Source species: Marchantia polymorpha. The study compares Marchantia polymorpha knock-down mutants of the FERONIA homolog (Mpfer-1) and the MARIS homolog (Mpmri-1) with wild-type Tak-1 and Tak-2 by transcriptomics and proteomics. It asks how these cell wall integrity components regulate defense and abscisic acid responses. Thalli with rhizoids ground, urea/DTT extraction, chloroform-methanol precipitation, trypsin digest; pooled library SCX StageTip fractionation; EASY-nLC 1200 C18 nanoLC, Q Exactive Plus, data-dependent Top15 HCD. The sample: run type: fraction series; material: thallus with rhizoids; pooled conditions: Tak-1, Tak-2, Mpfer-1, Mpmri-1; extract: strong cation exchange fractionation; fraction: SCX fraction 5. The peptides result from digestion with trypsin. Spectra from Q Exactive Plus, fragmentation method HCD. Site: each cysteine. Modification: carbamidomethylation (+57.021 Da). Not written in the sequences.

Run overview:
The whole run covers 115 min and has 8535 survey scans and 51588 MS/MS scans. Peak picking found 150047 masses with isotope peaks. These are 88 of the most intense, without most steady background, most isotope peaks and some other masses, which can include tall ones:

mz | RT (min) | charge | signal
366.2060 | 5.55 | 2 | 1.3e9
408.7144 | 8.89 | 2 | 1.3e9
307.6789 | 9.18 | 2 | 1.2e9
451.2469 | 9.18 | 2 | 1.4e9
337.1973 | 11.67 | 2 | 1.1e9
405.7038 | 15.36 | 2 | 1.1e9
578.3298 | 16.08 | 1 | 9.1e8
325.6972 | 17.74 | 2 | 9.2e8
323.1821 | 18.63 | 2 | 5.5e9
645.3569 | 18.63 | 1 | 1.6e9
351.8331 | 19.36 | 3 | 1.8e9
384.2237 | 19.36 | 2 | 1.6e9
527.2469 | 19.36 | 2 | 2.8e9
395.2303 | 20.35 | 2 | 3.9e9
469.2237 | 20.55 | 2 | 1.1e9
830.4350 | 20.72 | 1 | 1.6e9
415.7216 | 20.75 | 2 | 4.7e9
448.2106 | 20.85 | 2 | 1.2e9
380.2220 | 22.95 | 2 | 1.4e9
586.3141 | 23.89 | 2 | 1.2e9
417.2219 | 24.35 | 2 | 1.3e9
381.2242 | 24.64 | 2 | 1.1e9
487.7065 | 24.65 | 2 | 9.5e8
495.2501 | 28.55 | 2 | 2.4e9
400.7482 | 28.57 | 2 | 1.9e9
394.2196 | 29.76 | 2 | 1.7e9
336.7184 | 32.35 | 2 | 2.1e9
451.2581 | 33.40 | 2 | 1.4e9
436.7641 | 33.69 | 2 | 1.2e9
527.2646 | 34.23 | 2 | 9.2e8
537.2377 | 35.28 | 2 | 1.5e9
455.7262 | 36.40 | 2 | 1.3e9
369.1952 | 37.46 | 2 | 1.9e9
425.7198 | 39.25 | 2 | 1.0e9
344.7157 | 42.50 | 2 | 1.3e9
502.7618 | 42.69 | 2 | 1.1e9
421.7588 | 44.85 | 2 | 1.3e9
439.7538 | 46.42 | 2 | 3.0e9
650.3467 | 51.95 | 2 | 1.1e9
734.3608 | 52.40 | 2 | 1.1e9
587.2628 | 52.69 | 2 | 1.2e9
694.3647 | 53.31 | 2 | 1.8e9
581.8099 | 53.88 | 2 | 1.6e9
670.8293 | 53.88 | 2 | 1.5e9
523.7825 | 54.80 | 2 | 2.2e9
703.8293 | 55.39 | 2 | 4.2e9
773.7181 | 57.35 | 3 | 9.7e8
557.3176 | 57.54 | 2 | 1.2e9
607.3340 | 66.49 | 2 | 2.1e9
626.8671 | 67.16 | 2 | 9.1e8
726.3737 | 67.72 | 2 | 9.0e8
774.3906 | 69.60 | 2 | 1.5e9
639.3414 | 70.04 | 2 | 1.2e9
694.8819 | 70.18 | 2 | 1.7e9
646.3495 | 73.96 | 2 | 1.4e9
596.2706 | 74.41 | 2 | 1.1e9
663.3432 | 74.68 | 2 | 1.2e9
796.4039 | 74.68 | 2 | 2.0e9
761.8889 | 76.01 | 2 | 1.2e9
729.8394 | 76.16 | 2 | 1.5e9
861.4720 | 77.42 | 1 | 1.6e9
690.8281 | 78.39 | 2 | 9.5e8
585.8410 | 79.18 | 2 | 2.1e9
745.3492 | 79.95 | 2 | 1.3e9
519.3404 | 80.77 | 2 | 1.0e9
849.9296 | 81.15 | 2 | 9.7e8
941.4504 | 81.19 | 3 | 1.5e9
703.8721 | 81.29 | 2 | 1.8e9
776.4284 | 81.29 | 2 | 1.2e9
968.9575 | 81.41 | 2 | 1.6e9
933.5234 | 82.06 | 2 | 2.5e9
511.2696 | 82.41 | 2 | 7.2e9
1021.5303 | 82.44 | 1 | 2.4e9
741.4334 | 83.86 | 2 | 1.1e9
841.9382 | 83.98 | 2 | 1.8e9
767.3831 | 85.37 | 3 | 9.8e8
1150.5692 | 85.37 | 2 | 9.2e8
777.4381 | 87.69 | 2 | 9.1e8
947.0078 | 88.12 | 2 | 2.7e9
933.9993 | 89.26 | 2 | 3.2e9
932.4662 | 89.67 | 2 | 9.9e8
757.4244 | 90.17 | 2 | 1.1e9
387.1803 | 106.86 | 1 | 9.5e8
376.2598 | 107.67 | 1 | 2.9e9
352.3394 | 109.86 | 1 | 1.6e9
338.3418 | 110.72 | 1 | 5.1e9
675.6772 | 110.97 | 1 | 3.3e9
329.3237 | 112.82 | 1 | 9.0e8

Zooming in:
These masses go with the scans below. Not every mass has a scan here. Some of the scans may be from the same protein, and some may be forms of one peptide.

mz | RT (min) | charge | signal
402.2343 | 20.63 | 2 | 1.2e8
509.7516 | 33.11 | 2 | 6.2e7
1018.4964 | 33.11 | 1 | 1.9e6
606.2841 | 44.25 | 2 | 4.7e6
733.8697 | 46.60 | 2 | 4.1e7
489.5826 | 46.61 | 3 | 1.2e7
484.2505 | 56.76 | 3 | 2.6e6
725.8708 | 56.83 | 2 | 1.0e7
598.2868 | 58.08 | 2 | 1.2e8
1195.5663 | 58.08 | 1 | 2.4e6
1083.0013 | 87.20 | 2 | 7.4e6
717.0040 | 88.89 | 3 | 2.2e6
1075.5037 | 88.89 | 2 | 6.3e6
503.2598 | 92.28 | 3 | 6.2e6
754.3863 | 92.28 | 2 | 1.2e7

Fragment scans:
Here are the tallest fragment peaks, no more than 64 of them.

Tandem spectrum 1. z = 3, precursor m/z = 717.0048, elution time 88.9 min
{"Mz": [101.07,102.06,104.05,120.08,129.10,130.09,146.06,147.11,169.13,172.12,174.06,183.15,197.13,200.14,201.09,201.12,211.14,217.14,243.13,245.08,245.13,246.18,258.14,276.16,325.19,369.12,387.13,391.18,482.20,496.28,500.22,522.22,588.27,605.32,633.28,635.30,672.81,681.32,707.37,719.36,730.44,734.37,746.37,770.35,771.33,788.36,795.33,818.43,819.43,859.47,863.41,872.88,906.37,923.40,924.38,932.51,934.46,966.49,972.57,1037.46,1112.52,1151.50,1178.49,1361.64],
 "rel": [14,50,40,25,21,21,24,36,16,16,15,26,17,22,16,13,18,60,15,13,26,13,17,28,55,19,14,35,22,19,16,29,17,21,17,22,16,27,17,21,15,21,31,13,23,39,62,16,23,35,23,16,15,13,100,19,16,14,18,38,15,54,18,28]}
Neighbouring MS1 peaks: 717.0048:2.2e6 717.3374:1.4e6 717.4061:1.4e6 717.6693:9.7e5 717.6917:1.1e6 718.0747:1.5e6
Ion assignments: 147.11 = y1 +K; 276.16 = y2 +E; 391.18 = y3 +D; 522.22 = y4 +M; 635.30 = y5 +L; 795.33 = y6 +C; 924.38 = y7 +E; 1037.46 = y8 +I; 1151.50 = y9 +N; 1361.64 = y11 +PL; 681.32 = y11++; 245.13 = b2 +ML; 588.27 = b6; 788.36 = b8 +EA; 129.10 = y1-H2O; 130.09 = y1-NH3; 258.14 = y2-H2O; 906.37 = y7-H2O; 672.81 = y11-NH3++; 500.22 = b5-NH3; 770.35 = b8-H2O; 771.33 = b8-NH3; 217.14 = a2; 183.15 = internal PL-CO; 201.09 = internal AE; 201.12 = internal LS; 211.14 = internal PL; 243.13 = internal IE; 245.08 = internal DE; 325.19 = internal PLN; 102.06 = E immonium; 104.05 = M immonium
First choice: MLSANAEAPLNIECLMDEK [99%]
Source protein: Uncharacterized protein (AXG93_209s1180, A0A176VHK3)

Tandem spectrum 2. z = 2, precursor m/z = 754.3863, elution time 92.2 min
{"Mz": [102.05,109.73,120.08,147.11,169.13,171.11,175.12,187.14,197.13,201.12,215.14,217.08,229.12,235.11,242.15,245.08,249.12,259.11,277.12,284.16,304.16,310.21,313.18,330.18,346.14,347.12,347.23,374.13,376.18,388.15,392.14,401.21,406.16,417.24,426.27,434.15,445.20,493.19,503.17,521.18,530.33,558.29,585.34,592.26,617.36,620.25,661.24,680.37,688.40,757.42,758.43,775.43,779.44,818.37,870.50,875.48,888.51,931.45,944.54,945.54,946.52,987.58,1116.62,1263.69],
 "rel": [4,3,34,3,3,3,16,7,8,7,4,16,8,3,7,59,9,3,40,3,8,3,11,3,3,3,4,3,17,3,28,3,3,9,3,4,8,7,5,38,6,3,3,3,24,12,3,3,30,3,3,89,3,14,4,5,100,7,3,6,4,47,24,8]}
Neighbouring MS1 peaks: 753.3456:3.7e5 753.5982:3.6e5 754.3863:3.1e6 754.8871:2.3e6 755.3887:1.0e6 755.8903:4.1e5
Ion assignments: 175.12 = y1 +R; 304.16 = y2 +E; 417.24 = y3 +L; 530.33 = y4 +I; 617.36 = y5 +S; 688.40 = y6 +A; 775.43 = y7 +S; 888.51 = y8 +L; 987.58 = y9 +V; 1116.62 = y10 +E; 1263.69 = y11 +F; 245.08 = b2 +DE; 392.14 = b3 +F; 521.18 = b4 +E; 620.25 = b5 +V; 757.42 = y7-H2O; 870.50 = y8-H2O; 374.13 = b3-H2O; 503.17 = b4-H2O; 217.08 = a2; 493.19 = a4; 592.26 = a5; 201.12 = internal LS; 229.12 = internal EV; 249.12 = internal EF-CO; 259.11 = internal EF-H2O; 277.12 = internal EF; 376.18 = internal FEV; 388.15 = internal EFE-H2O; 406.16 = internal EFE; 102.05 = E immonium; 120.08 = F immonium
First choice: DEFEVLSASILER [99%]
Source protein: Uncharacterized protein (AXG93_209s1180, A0A176VHK3)

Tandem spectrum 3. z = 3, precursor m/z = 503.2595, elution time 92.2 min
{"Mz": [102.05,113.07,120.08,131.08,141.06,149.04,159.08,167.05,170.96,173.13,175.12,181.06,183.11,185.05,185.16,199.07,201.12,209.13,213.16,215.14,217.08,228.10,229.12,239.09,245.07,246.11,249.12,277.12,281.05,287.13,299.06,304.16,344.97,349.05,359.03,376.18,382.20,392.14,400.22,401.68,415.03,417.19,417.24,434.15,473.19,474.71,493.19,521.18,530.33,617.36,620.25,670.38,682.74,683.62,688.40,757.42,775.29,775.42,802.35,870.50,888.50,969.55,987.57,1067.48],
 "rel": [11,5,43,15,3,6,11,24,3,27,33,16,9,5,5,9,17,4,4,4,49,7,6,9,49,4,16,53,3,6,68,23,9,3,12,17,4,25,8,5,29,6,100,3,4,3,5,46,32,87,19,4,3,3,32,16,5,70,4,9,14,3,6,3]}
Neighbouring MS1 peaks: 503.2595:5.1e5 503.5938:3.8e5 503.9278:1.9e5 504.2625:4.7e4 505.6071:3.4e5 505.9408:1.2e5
The same neutral mass as scan 2, at another charge and at about the same time. The peaks in common include scan 2's y2, y3, y4, y5, y6, y7, y8 and y9.
Ion assignments: 175.12 = y1 +R; 304.16 = y2 +E; 417.24 = y3 +L; 209.13 = y3++; 530.33 = y4 +I; 617.36 = y5 +S; 688.40 = y6 +A; 775.42 = y7 +S; 888.50 = y8 +L; 987.57 = y9 +V; 245.07 = b2 +DE; 392.14 = b3 +F; 521.18 = b4 +E; 620.25 = b5 +V; 287.13 = y2-NH3; 400.22 = y3-NH3; 670.38 = y6-H2O; 757.42 = y7-H2O; 870.50 = y8-H2O; 802.35 = b7-H2O; 217.08 = a2; 493.19 = a4; 131.08 = internal SA-CO; 141.06 = internal SA-H2O; 159.08 = internal SA; 173.13 = internal LS-CO; 183.11 = internal LS-H2O; 185.16 = internal VL-CO; 201.12 = internal LS; 213.16 = internal VL; 228.10 = internal SAS-H2O; 229.12 = internal EV; 246.11 = internal SAS; 249.12 = internal EF-CO; 277.12 = internal EF; 376.18 = internal FEV; 102.05 = E immonium; 120.08 = F immonium
First choice: DEFEVLSASILER [99%]
Source protein: Uncharacterized protein (AXG93_209s1180, A0A176VHK3)

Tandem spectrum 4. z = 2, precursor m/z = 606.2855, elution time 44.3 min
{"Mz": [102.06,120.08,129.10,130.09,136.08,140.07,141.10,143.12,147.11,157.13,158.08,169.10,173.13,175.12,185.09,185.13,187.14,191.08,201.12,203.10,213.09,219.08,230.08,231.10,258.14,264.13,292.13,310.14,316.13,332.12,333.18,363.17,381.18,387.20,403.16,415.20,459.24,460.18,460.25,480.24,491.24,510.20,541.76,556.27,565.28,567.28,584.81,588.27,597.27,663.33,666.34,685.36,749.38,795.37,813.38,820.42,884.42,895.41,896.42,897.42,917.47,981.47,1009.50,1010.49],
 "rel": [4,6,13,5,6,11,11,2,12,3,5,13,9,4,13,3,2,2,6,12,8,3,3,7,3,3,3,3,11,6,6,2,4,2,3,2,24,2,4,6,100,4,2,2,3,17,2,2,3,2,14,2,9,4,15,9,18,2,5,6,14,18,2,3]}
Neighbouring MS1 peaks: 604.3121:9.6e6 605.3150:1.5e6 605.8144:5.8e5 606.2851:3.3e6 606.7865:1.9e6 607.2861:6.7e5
Ion assignments: 147.11 = y1 +K; 333.18 = y3 +GE; 480.24 = y4 +F; 567.28 = y5 +S; 666.34 = y6 +V; 813.38 = y7 +M[+15.9949]; 884.42 = y8 +A; 981.47 = y9 +P; 491.24 = y9++; 541.76 = y10++ +T; 231.10 = b2 +ET; 129.10 = y1-H2O; 130.09 = y1-NH3; 258.14 = y2-H2O; 749.38 = y7-CH4SO; 795.37 = y7-H2O; 820.42 = y8-CH4SO; 917.47 = y9-CH4SO; 459.24 = y9-CH4SO++; 213.09 = b2-H2O; 310.14 = b3-H2O; 381.18 = b4-H2O; 102.06 = a1; 203.10 = a2; 141.10 = internal PA-CO; 169.10 = internal PA; 191.08 = internal AM[+15.9949]-CO; 219.08 = internal AM[+15.9949]; 292.13 = internal SFG; 316.13 = internal PAM[+15.9949]; 415.20 = internal PAM[+15.9949]V; 120.08 = F immonium
First choice: ETPAM[+15.9949]VSFGEK [99%]
Source protein: Uncharacterized protein (AXG93_209s1180, A0A176VHK3)

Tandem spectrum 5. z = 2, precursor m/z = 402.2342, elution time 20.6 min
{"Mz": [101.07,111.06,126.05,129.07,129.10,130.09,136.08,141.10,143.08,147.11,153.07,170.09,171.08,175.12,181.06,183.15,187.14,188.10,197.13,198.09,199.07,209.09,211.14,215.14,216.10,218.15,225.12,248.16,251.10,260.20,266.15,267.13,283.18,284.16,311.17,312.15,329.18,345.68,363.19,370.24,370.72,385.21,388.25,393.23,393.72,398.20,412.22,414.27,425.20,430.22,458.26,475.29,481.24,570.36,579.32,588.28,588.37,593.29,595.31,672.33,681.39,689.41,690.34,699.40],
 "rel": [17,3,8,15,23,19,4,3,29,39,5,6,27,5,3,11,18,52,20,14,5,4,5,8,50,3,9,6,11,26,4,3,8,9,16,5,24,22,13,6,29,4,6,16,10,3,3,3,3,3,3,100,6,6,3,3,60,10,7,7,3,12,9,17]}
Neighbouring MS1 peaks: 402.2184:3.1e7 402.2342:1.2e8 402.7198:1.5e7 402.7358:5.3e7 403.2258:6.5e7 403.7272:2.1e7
Ion assignments: 147.11 = y1 +K; 260.20 = y2 +I; 388.25 = y3 +Q; 475.29 = y4 +S; 588.37 = y5 +L; 689.41 = y6 +T; 216.10 = b2 +NT; 329.18 = b3 +L; 129.10 = y1-H2O; 130.09 = y1-NH3; 370.24 = y3-H2O; 458.26 = y4-NH3; 570.36 = y5-H2O; 198.09 = b2-H2O; 199.07 = b2-NH3; 311.17 = b3-H2O; 312.15 = b3-NH3; 398.20 = b4-H2O; 188.10 = a2; 393.23 = parent-H2O++; 393.72 = parent-NH3++; 187.14 = internal TL-CO; 197.13 = internal TL-H2O; 215.14 = internal TL; 101.07 = Q immonium
First choice: NTLSQIK [75%] or NTISQIK [20%]
The I/L forms fit the peaks equally well.
Source protein: Uncharacterized protein (AXG93_209s1180, A0A176VHK3)

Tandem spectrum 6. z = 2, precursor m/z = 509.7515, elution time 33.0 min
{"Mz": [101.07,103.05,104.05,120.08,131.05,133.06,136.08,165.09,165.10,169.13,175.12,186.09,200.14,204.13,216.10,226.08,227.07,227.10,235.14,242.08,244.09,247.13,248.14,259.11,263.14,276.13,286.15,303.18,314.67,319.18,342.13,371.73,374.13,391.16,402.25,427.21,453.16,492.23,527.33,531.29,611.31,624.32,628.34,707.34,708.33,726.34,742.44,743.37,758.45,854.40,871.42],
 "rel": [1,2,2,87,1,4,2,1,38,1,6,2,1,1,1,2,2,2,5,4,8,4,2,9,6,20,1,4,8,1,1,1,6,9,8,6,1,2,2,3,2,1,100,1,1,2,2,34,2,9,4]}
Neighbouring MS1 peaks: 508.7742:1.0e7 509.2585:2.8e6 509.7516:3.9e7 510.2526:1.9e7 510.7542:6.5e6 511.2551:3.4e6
Ion assignments: 175.12 = y1 +R; 303.18 = y2 +Q; 402.25 = y3 +V; 531.29 = y4 +E; 628.34 = y5 +P; 314.67 = y5++; 743.37 = y6 +D; 871.42 = y7 +Q; 276.13 = b2 +FQ; 391.16 = b3 +D; 286.15 = y2-NH3; 611.31 = y5-NH3; 726.34 = y6-NH3; 854.40 = y7-NH3; 427.21 = y7-H2O++; 259.11 = b2-NH3; 374.13 = b3-NH3; 248.14 = a2; 216.10 = internal QD-CO; 227.10 = internal PE; 244.09 = internal QD; 342.13 = internal DPE; 101.07 = Q immonium; 120.08 = F immonium
First choice: FQDPEVQR [99%]
Source protein: Uncharacterized protein (AXG93_209s1180, A0A176VHK3)

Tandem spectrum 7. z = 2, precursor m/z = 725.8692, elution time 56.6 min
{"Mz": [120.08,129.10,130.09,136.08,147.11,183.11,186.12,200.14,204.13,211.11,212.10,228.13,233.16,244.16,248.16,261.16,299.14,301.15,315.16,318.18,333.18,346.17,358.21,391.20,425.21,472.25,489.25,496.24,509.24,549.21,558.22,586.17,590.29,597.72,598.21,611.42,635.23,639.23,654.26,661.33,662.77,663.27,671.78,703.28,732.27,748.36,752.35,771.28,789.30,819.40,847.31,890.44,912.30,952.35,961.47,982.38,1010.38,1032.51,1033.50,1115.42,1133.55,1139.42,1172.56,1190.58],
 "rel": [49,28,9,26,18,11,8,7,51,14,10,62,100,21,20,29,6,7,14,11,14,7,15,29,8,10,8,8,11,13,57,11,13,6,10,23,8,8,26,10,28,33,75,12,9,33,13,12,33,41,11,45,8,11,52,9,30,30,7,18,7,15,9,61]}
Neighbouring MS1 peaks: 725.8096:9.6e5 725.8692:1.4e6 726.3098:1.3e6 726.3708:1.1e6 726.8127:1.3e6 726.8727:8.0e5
Ion assignments: 147.11 = y1 +K; 244.16 = y2 +P; 358.21 = y3 +N; 489.25 = y4 +M; 590.29 = y5 +T; 661.33 = y6 +A; 748.36 = y7 +S; 819.40 = y8 +A; 890.44 = y9 +A; 961.47 = y10 +A; 1032.51 = y11 +A; 1133.55 = y12 +T; 1190.58 = y13 +G; 261.16 = b2 +FI; 318.18 = b3 +G; 129.10 = y1-H2O; 130.09 = y1-NH3; 472.25 = b5-H2O; 233.16 = a2; 212.10 = internal NP; 301.15 = internal GTAA; 315.16 = internal TAAA; 120.08 = F immonium
First choice: FIGTAAAASATMNPK [99%]
Source protein: Uncharacterized protein (AXG93_209s1180, A0A176VHK3)

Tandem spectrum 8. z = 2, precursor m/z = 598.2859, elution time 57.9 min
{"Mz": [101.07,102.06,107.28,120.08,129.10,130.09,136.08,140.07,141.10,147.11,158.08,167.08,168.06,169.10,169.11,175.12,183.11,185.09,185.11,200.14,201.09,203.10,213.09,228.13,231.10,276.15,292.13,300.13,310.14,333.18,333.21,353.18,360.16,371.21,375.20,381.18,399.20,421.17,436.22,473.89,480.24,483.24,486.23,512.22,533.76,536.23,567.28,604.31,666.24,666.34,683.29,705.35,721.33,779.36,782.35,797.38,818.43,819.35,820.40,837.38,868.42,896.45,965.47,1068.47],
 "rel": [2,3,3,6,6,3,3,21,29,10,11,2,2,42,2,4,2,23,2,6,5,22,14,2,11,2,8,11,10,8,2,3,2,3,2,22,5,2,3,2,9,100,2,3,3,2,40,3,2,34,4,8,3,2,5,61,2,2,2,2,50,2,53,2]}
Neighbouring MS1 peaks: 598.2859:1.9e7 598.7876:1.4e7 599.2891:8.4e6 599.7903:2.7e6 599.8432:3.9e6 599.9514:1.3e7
Compared with scan 4, this peptide measures about 16.00 Da lighter. Shared peaks include scan 4's b2, y1, y3, y4, y5 and y6. Moved by the same mass, divided by the ion's charge: scan 4's y7 to 797.38, y8 to 868.42, y9 to 965.47, y9++ to 483.24, y10++ to 533.76.
Ion assignments: 147.11 = y1 +K; 276.15 = y2 +E; 333.18 = y3 +G; 480.24 = y4 +F; 567.28 = y5 +S; 666.34 = y6 +V; 797.38 = y7 +M; 868.42 = y8 +A; 965.47 = y9 +P; 483.24 = y9++; 533.76 = y10++ +T; 231.10 = b2 +ET; 129.10 = y1-H2O; 130.09 = y1-NH3; 213.09 = b2-H2O; 310.14 = b3-H2O; 381.18 = b4-H2O; 512.22 = b5-H2O; 102.06 = a1; 203.10 = a2; 141.10 = internal PA-CO; 169.10 = internal PA; 292.13 = internal SFG; 399.20 = internal PAMV; 421.17 = internal SFGE; 486.23 = internal PAMVS; 120.08 = F immonium
First choice: ETPAMVSFGEK [99%]
Source protein: Uncharacterized protein (AXG93_209s1180, A0A176VHK3)

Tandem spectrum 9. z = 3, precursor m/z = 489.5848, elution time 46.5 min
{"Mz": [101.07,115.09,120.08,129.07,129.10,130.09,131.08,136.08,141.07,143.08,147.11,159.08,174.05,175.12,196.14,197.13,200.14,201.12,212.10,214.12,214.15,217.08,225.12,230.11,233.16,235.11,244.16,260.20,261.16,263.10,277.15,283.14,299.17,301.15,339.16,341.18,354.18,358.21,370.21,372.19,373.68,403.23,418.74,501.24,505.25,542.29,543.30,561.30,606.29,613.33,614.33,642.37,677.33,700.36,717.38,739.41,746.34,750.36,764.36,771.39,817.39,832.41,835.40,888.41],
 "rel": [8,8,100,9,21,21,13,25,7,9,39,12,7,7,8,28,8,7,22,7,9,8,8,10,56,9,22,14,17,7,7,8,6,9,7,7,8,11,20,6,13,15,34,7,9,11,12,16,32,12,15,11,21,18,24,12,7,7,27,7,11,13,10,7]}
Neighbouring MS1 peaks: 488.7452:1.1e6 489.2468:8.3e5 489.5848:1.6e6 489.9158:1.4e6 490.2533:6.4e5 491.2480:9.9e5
Relative to scan 7, the neutral mass is about 16.01 Da heavier. The peaks in common include that scan's b2, y1, y2 and y3. Shifted by that mass: scan 7's y4 to 505.25, y5 to 606.29, y6 to 677.33, y7 to 764.36, y8 to 835.40.
Ion assignments: 147.11 = y1 +K; 244.16 = y2 +P; 358.21 = y3 +N; 505.25 = y4 +M[+15.9949]; 606.29 = y5 +T; 677.33 = y6 +A; 339.16 = y6++; 764.36 = y7 +S; 835.40 = y8 +A; 261.16 = b2 +FI; 561.30 = b6; 129.10 = y1-H2O; 130.09 = y1-NH3; 341.18 = y3-NH3; 542.29 = y5-CH4SO; 613.33 = y6-CH4SO; 700.36 = y7-CH4SO; 746.34 = y7-H2O; 373.68 = y7-H2O++; 817.39 = y8-H2O; 543.30 = b6-H2O; 614.33 = b7-H2O; 233.16 = a2; 115.09 = internal AA-CO; 131.08 = internal GT-CO; 141.07 = internal GT-H2O; 143.08 = internal AA; 159.08 = internal GT; 212.10 = internal NP; 214.12 = internal AAA; 230.11 = internal GTA; 301.15 = internal GTAA; 120.08 = F immonium
First choice: FIGTAAAASATM[+15.9949]NPK [90%]
Source protein: Uncharacterized protein (AXG93_209s1180, A0A176VHK3)

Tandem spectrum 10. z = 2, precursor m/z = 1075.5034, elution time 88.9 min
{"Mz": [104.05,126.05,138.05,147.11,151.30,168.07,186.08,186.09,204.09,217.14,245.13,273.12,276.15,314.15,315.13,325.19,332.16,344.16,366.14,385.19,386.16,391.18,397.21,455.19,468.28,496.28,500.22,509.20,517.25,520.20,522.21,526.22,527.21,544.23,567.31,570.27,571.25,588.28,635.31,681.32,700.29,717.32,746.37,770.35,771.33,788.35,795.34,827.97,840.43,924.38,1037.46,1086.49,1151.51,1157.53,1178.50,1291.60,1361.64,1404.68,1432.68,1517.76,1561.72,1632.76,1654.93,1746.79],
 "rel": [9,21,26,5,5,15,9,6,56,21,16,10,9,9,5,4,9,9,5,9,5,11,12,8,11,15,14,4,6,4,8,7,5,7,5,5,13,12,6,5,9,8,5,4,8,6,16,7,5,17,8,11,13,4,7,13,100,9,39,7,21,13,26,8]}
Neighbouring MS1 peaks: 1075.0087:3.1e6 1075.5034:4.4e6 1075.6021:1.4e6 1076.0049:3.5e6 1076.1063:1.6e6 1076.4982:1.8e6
Ion assignments: 147.11 = y1 +K; 276.15 = y2 +E; 391.18 = y3 +D; 635.31 = y5 +LM; 795.34 = y6 +C; 924.38 = y7 +E; 1037.46 = y8 +I; 1151.51 = y9 +N; 1361.64 = y11 +PL; 681.32 = y11++; 1432.68 = y12 +A; 1561.72 = y13 +E; 1632.76 = y14 +A; 1746.79 = y15 +N; 245.13 = b2 +ML; 332.16 = b3 +S; 588.28 = b6 +ANA; 717.32 = b7 +E; 788.35 = b8 +A; 314.15 = b3-H2O; 385.19 = b4-H2O; 500.22 = b5-NH3; 570.27 = b6-H2O; 571.25 = b6-NH3; 700.29 = b7-NH3; 770.35 = b8-H2O; 771.33 = b8-NH3; 217.14 = a2; 273.12 = internal SAN; 315.13 = internal NAE; 325.19 = internal PLN; 344.16 = internal SANA; 567.31 = internal PLNIE; 104.05 = M immonium
First choice: MLSANAEAPLNIECLMDEK selected as M+1 [99%]
Source protein: Uncharacterized protein (AXG93_209s1180, A0A176VHK3)

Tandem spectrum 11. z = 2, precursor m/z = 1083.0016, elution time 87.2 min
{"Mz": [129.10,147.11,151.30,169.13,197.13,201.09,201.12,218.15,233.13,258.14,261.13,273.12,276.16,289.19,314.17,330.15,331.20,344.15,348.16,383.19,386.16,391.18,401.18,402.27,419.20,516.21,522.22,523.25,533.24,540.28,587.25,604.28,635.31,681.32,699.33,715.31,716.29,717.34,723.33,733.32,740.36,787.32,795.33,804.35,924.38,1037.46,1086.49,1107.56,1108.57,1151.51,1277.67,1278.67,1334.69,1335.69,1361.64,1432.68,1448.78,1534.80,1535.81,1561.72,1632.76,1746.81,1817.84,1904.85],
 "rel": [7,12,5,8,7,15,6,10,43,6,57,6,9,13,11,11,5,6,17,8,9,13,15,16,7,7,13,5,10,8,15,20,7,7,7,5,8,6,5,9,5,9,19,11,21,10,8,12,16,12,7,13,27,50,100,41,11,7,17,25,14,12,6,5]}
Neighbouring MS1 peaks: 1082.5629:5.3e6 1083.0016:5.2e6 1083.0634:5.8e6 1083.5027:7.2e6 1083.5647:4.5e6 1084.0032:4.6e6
Relative to scan 1, this peptide measures about 16.00 Da heavier. Shared peaks include that scan's y4, y5, y6, y7, y8, y9, y11 and y11++. Moved by the same mass: scan 1's b2 to 261.13, b6 to 604.28, b8 to 804.35.
Ion assignments: 147.11 = y1 +K; 276.16 = y2 +E; 391.18 = y3 +D; 522.22 = y4 +M; 635.31 = y5 +L; 795.33 = y6 +C; 924.38 = y7 +E; 1037.46 = y8 +I; 1151.51 = y9 +N; 1361.64 = y11 +PL; 681.32 = y11++; 1432.68 = y12 +A; 1561.72 = y13 +E; 1632.76 = y14 +A; 1746.81 = y15 +N; 1817.84 = y16 +A; 261.13 = b2 +M[+15.9949]L; 348.16 = b3 +S; 419.20 = b4 +A; 533.24 = b5 +N; 604.28 = b6 +A; 733.32 = b7 +E; 804.35 = b8 +A; 129.10 = y1-H2O; 258.14 = y2-H2O; 197.13 = b2-CH4SO; 330.15 = b3-H2O; 401.18 = b4-H2O; 516.21 = b5-NH3; 540.28 = b6-CH4SO; 587.25 = b6-NH3; 715.31 = b7-H2O; 716.29 = b7-NH3; 740.36 = b8-CH4SO; 787.32 = b8-NH3; 233.13 = a2; 201.12 = internal LS; 273.12 = internal SAN; 344.15 = internal SANA; 386.16 = internal ANAE
First choice: M[+15.9949]LSANAEAPLNIECLMDEK [99%]
Source protein: Uncharacterized protein (AXG93_209s1180, A0A176VHK3)
Probable co-eluting peptide: AEISTQSIGGLSENDFILAAK (2+, m/z 1082.56): 201.09 = b2; 218.15 = y2; 289.19 = y3; 314.17 = b3; 402.27 = y4; 717.34 = b7; 1277.67 = y12; 1334.69 = y13; 1534.80 = y15

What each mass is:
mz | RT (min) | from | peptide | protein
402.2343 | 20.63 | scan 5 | NTLSQIK (I or L uncertain) | Uncharacterized protein (A0A176VHK3)
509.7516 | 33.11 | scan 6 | FQDPEVQR | Uncharacterized protein (A0A176VHK3)
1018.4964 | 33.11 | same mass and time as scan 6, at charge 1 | FQDPEVQR | Uncharacterized protein (A0A176VHK3)
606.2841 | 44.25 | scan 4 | ETPAM[+15.9949]VSFGEK | Uncharacterized protein (A0A176VHK3)
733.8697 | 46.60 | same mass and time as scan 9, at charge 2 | FIGTAAAASATM[+15.9949]NPK | Uncharacterized protein (A0A176VHK3)
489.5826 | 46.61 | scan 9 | FIGTAAAASATM[+15.9949]NPK | Uncharacterized protein (A0A176VHK3)
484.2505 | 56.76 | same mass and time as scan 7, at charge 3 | FIGTAAAASATMNPK | Uncharacterized protein (A0A176VHK3)
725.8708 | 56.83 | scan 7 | FIGTAAAASATMNPK | Uncharacterized protein (A0A176VHK3)
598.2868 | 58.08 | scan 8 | ETPAMVSFGEK | Uncharacterized protein (A0A176VHK3)
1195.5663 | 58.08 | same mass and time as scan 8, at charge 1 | ETPAMVSFGEK | Uncharacterized protein (A0A176VHK3)
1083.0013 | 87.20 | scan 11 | M[+15.9949]LSANAEAPLNIECLMDEK | Uncharacterized protein (A0A176VHK3)
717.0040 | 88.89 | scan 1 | MLSANAEAPLNIECLMDEK | Uncharacterized protein (A0A176VHK3)
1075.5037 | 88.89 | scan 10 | MLSANAEAPLNIECLMDEK selected as M+1 | Uncharacterized protein (A0A176VHK3)
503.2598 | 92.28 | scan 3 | DEFEVLSASILER | Uncharacterized protein (A0A176VHK3)
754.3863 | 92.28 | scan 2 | DEFEVLSASILER | Uncharacterized protein (A0A176VHK3)

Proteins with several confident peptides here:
- Scans 1, 2, 3, 4, 5, 6, 7, 8, 9, 10 and 11: 6 peptides of Uncharacterized protein (AXG93_209s1180, A0A176VHK3). These scans cover residues 34-44, 47-68, 75-82, 274-292 and 301-313 of its 842 residues.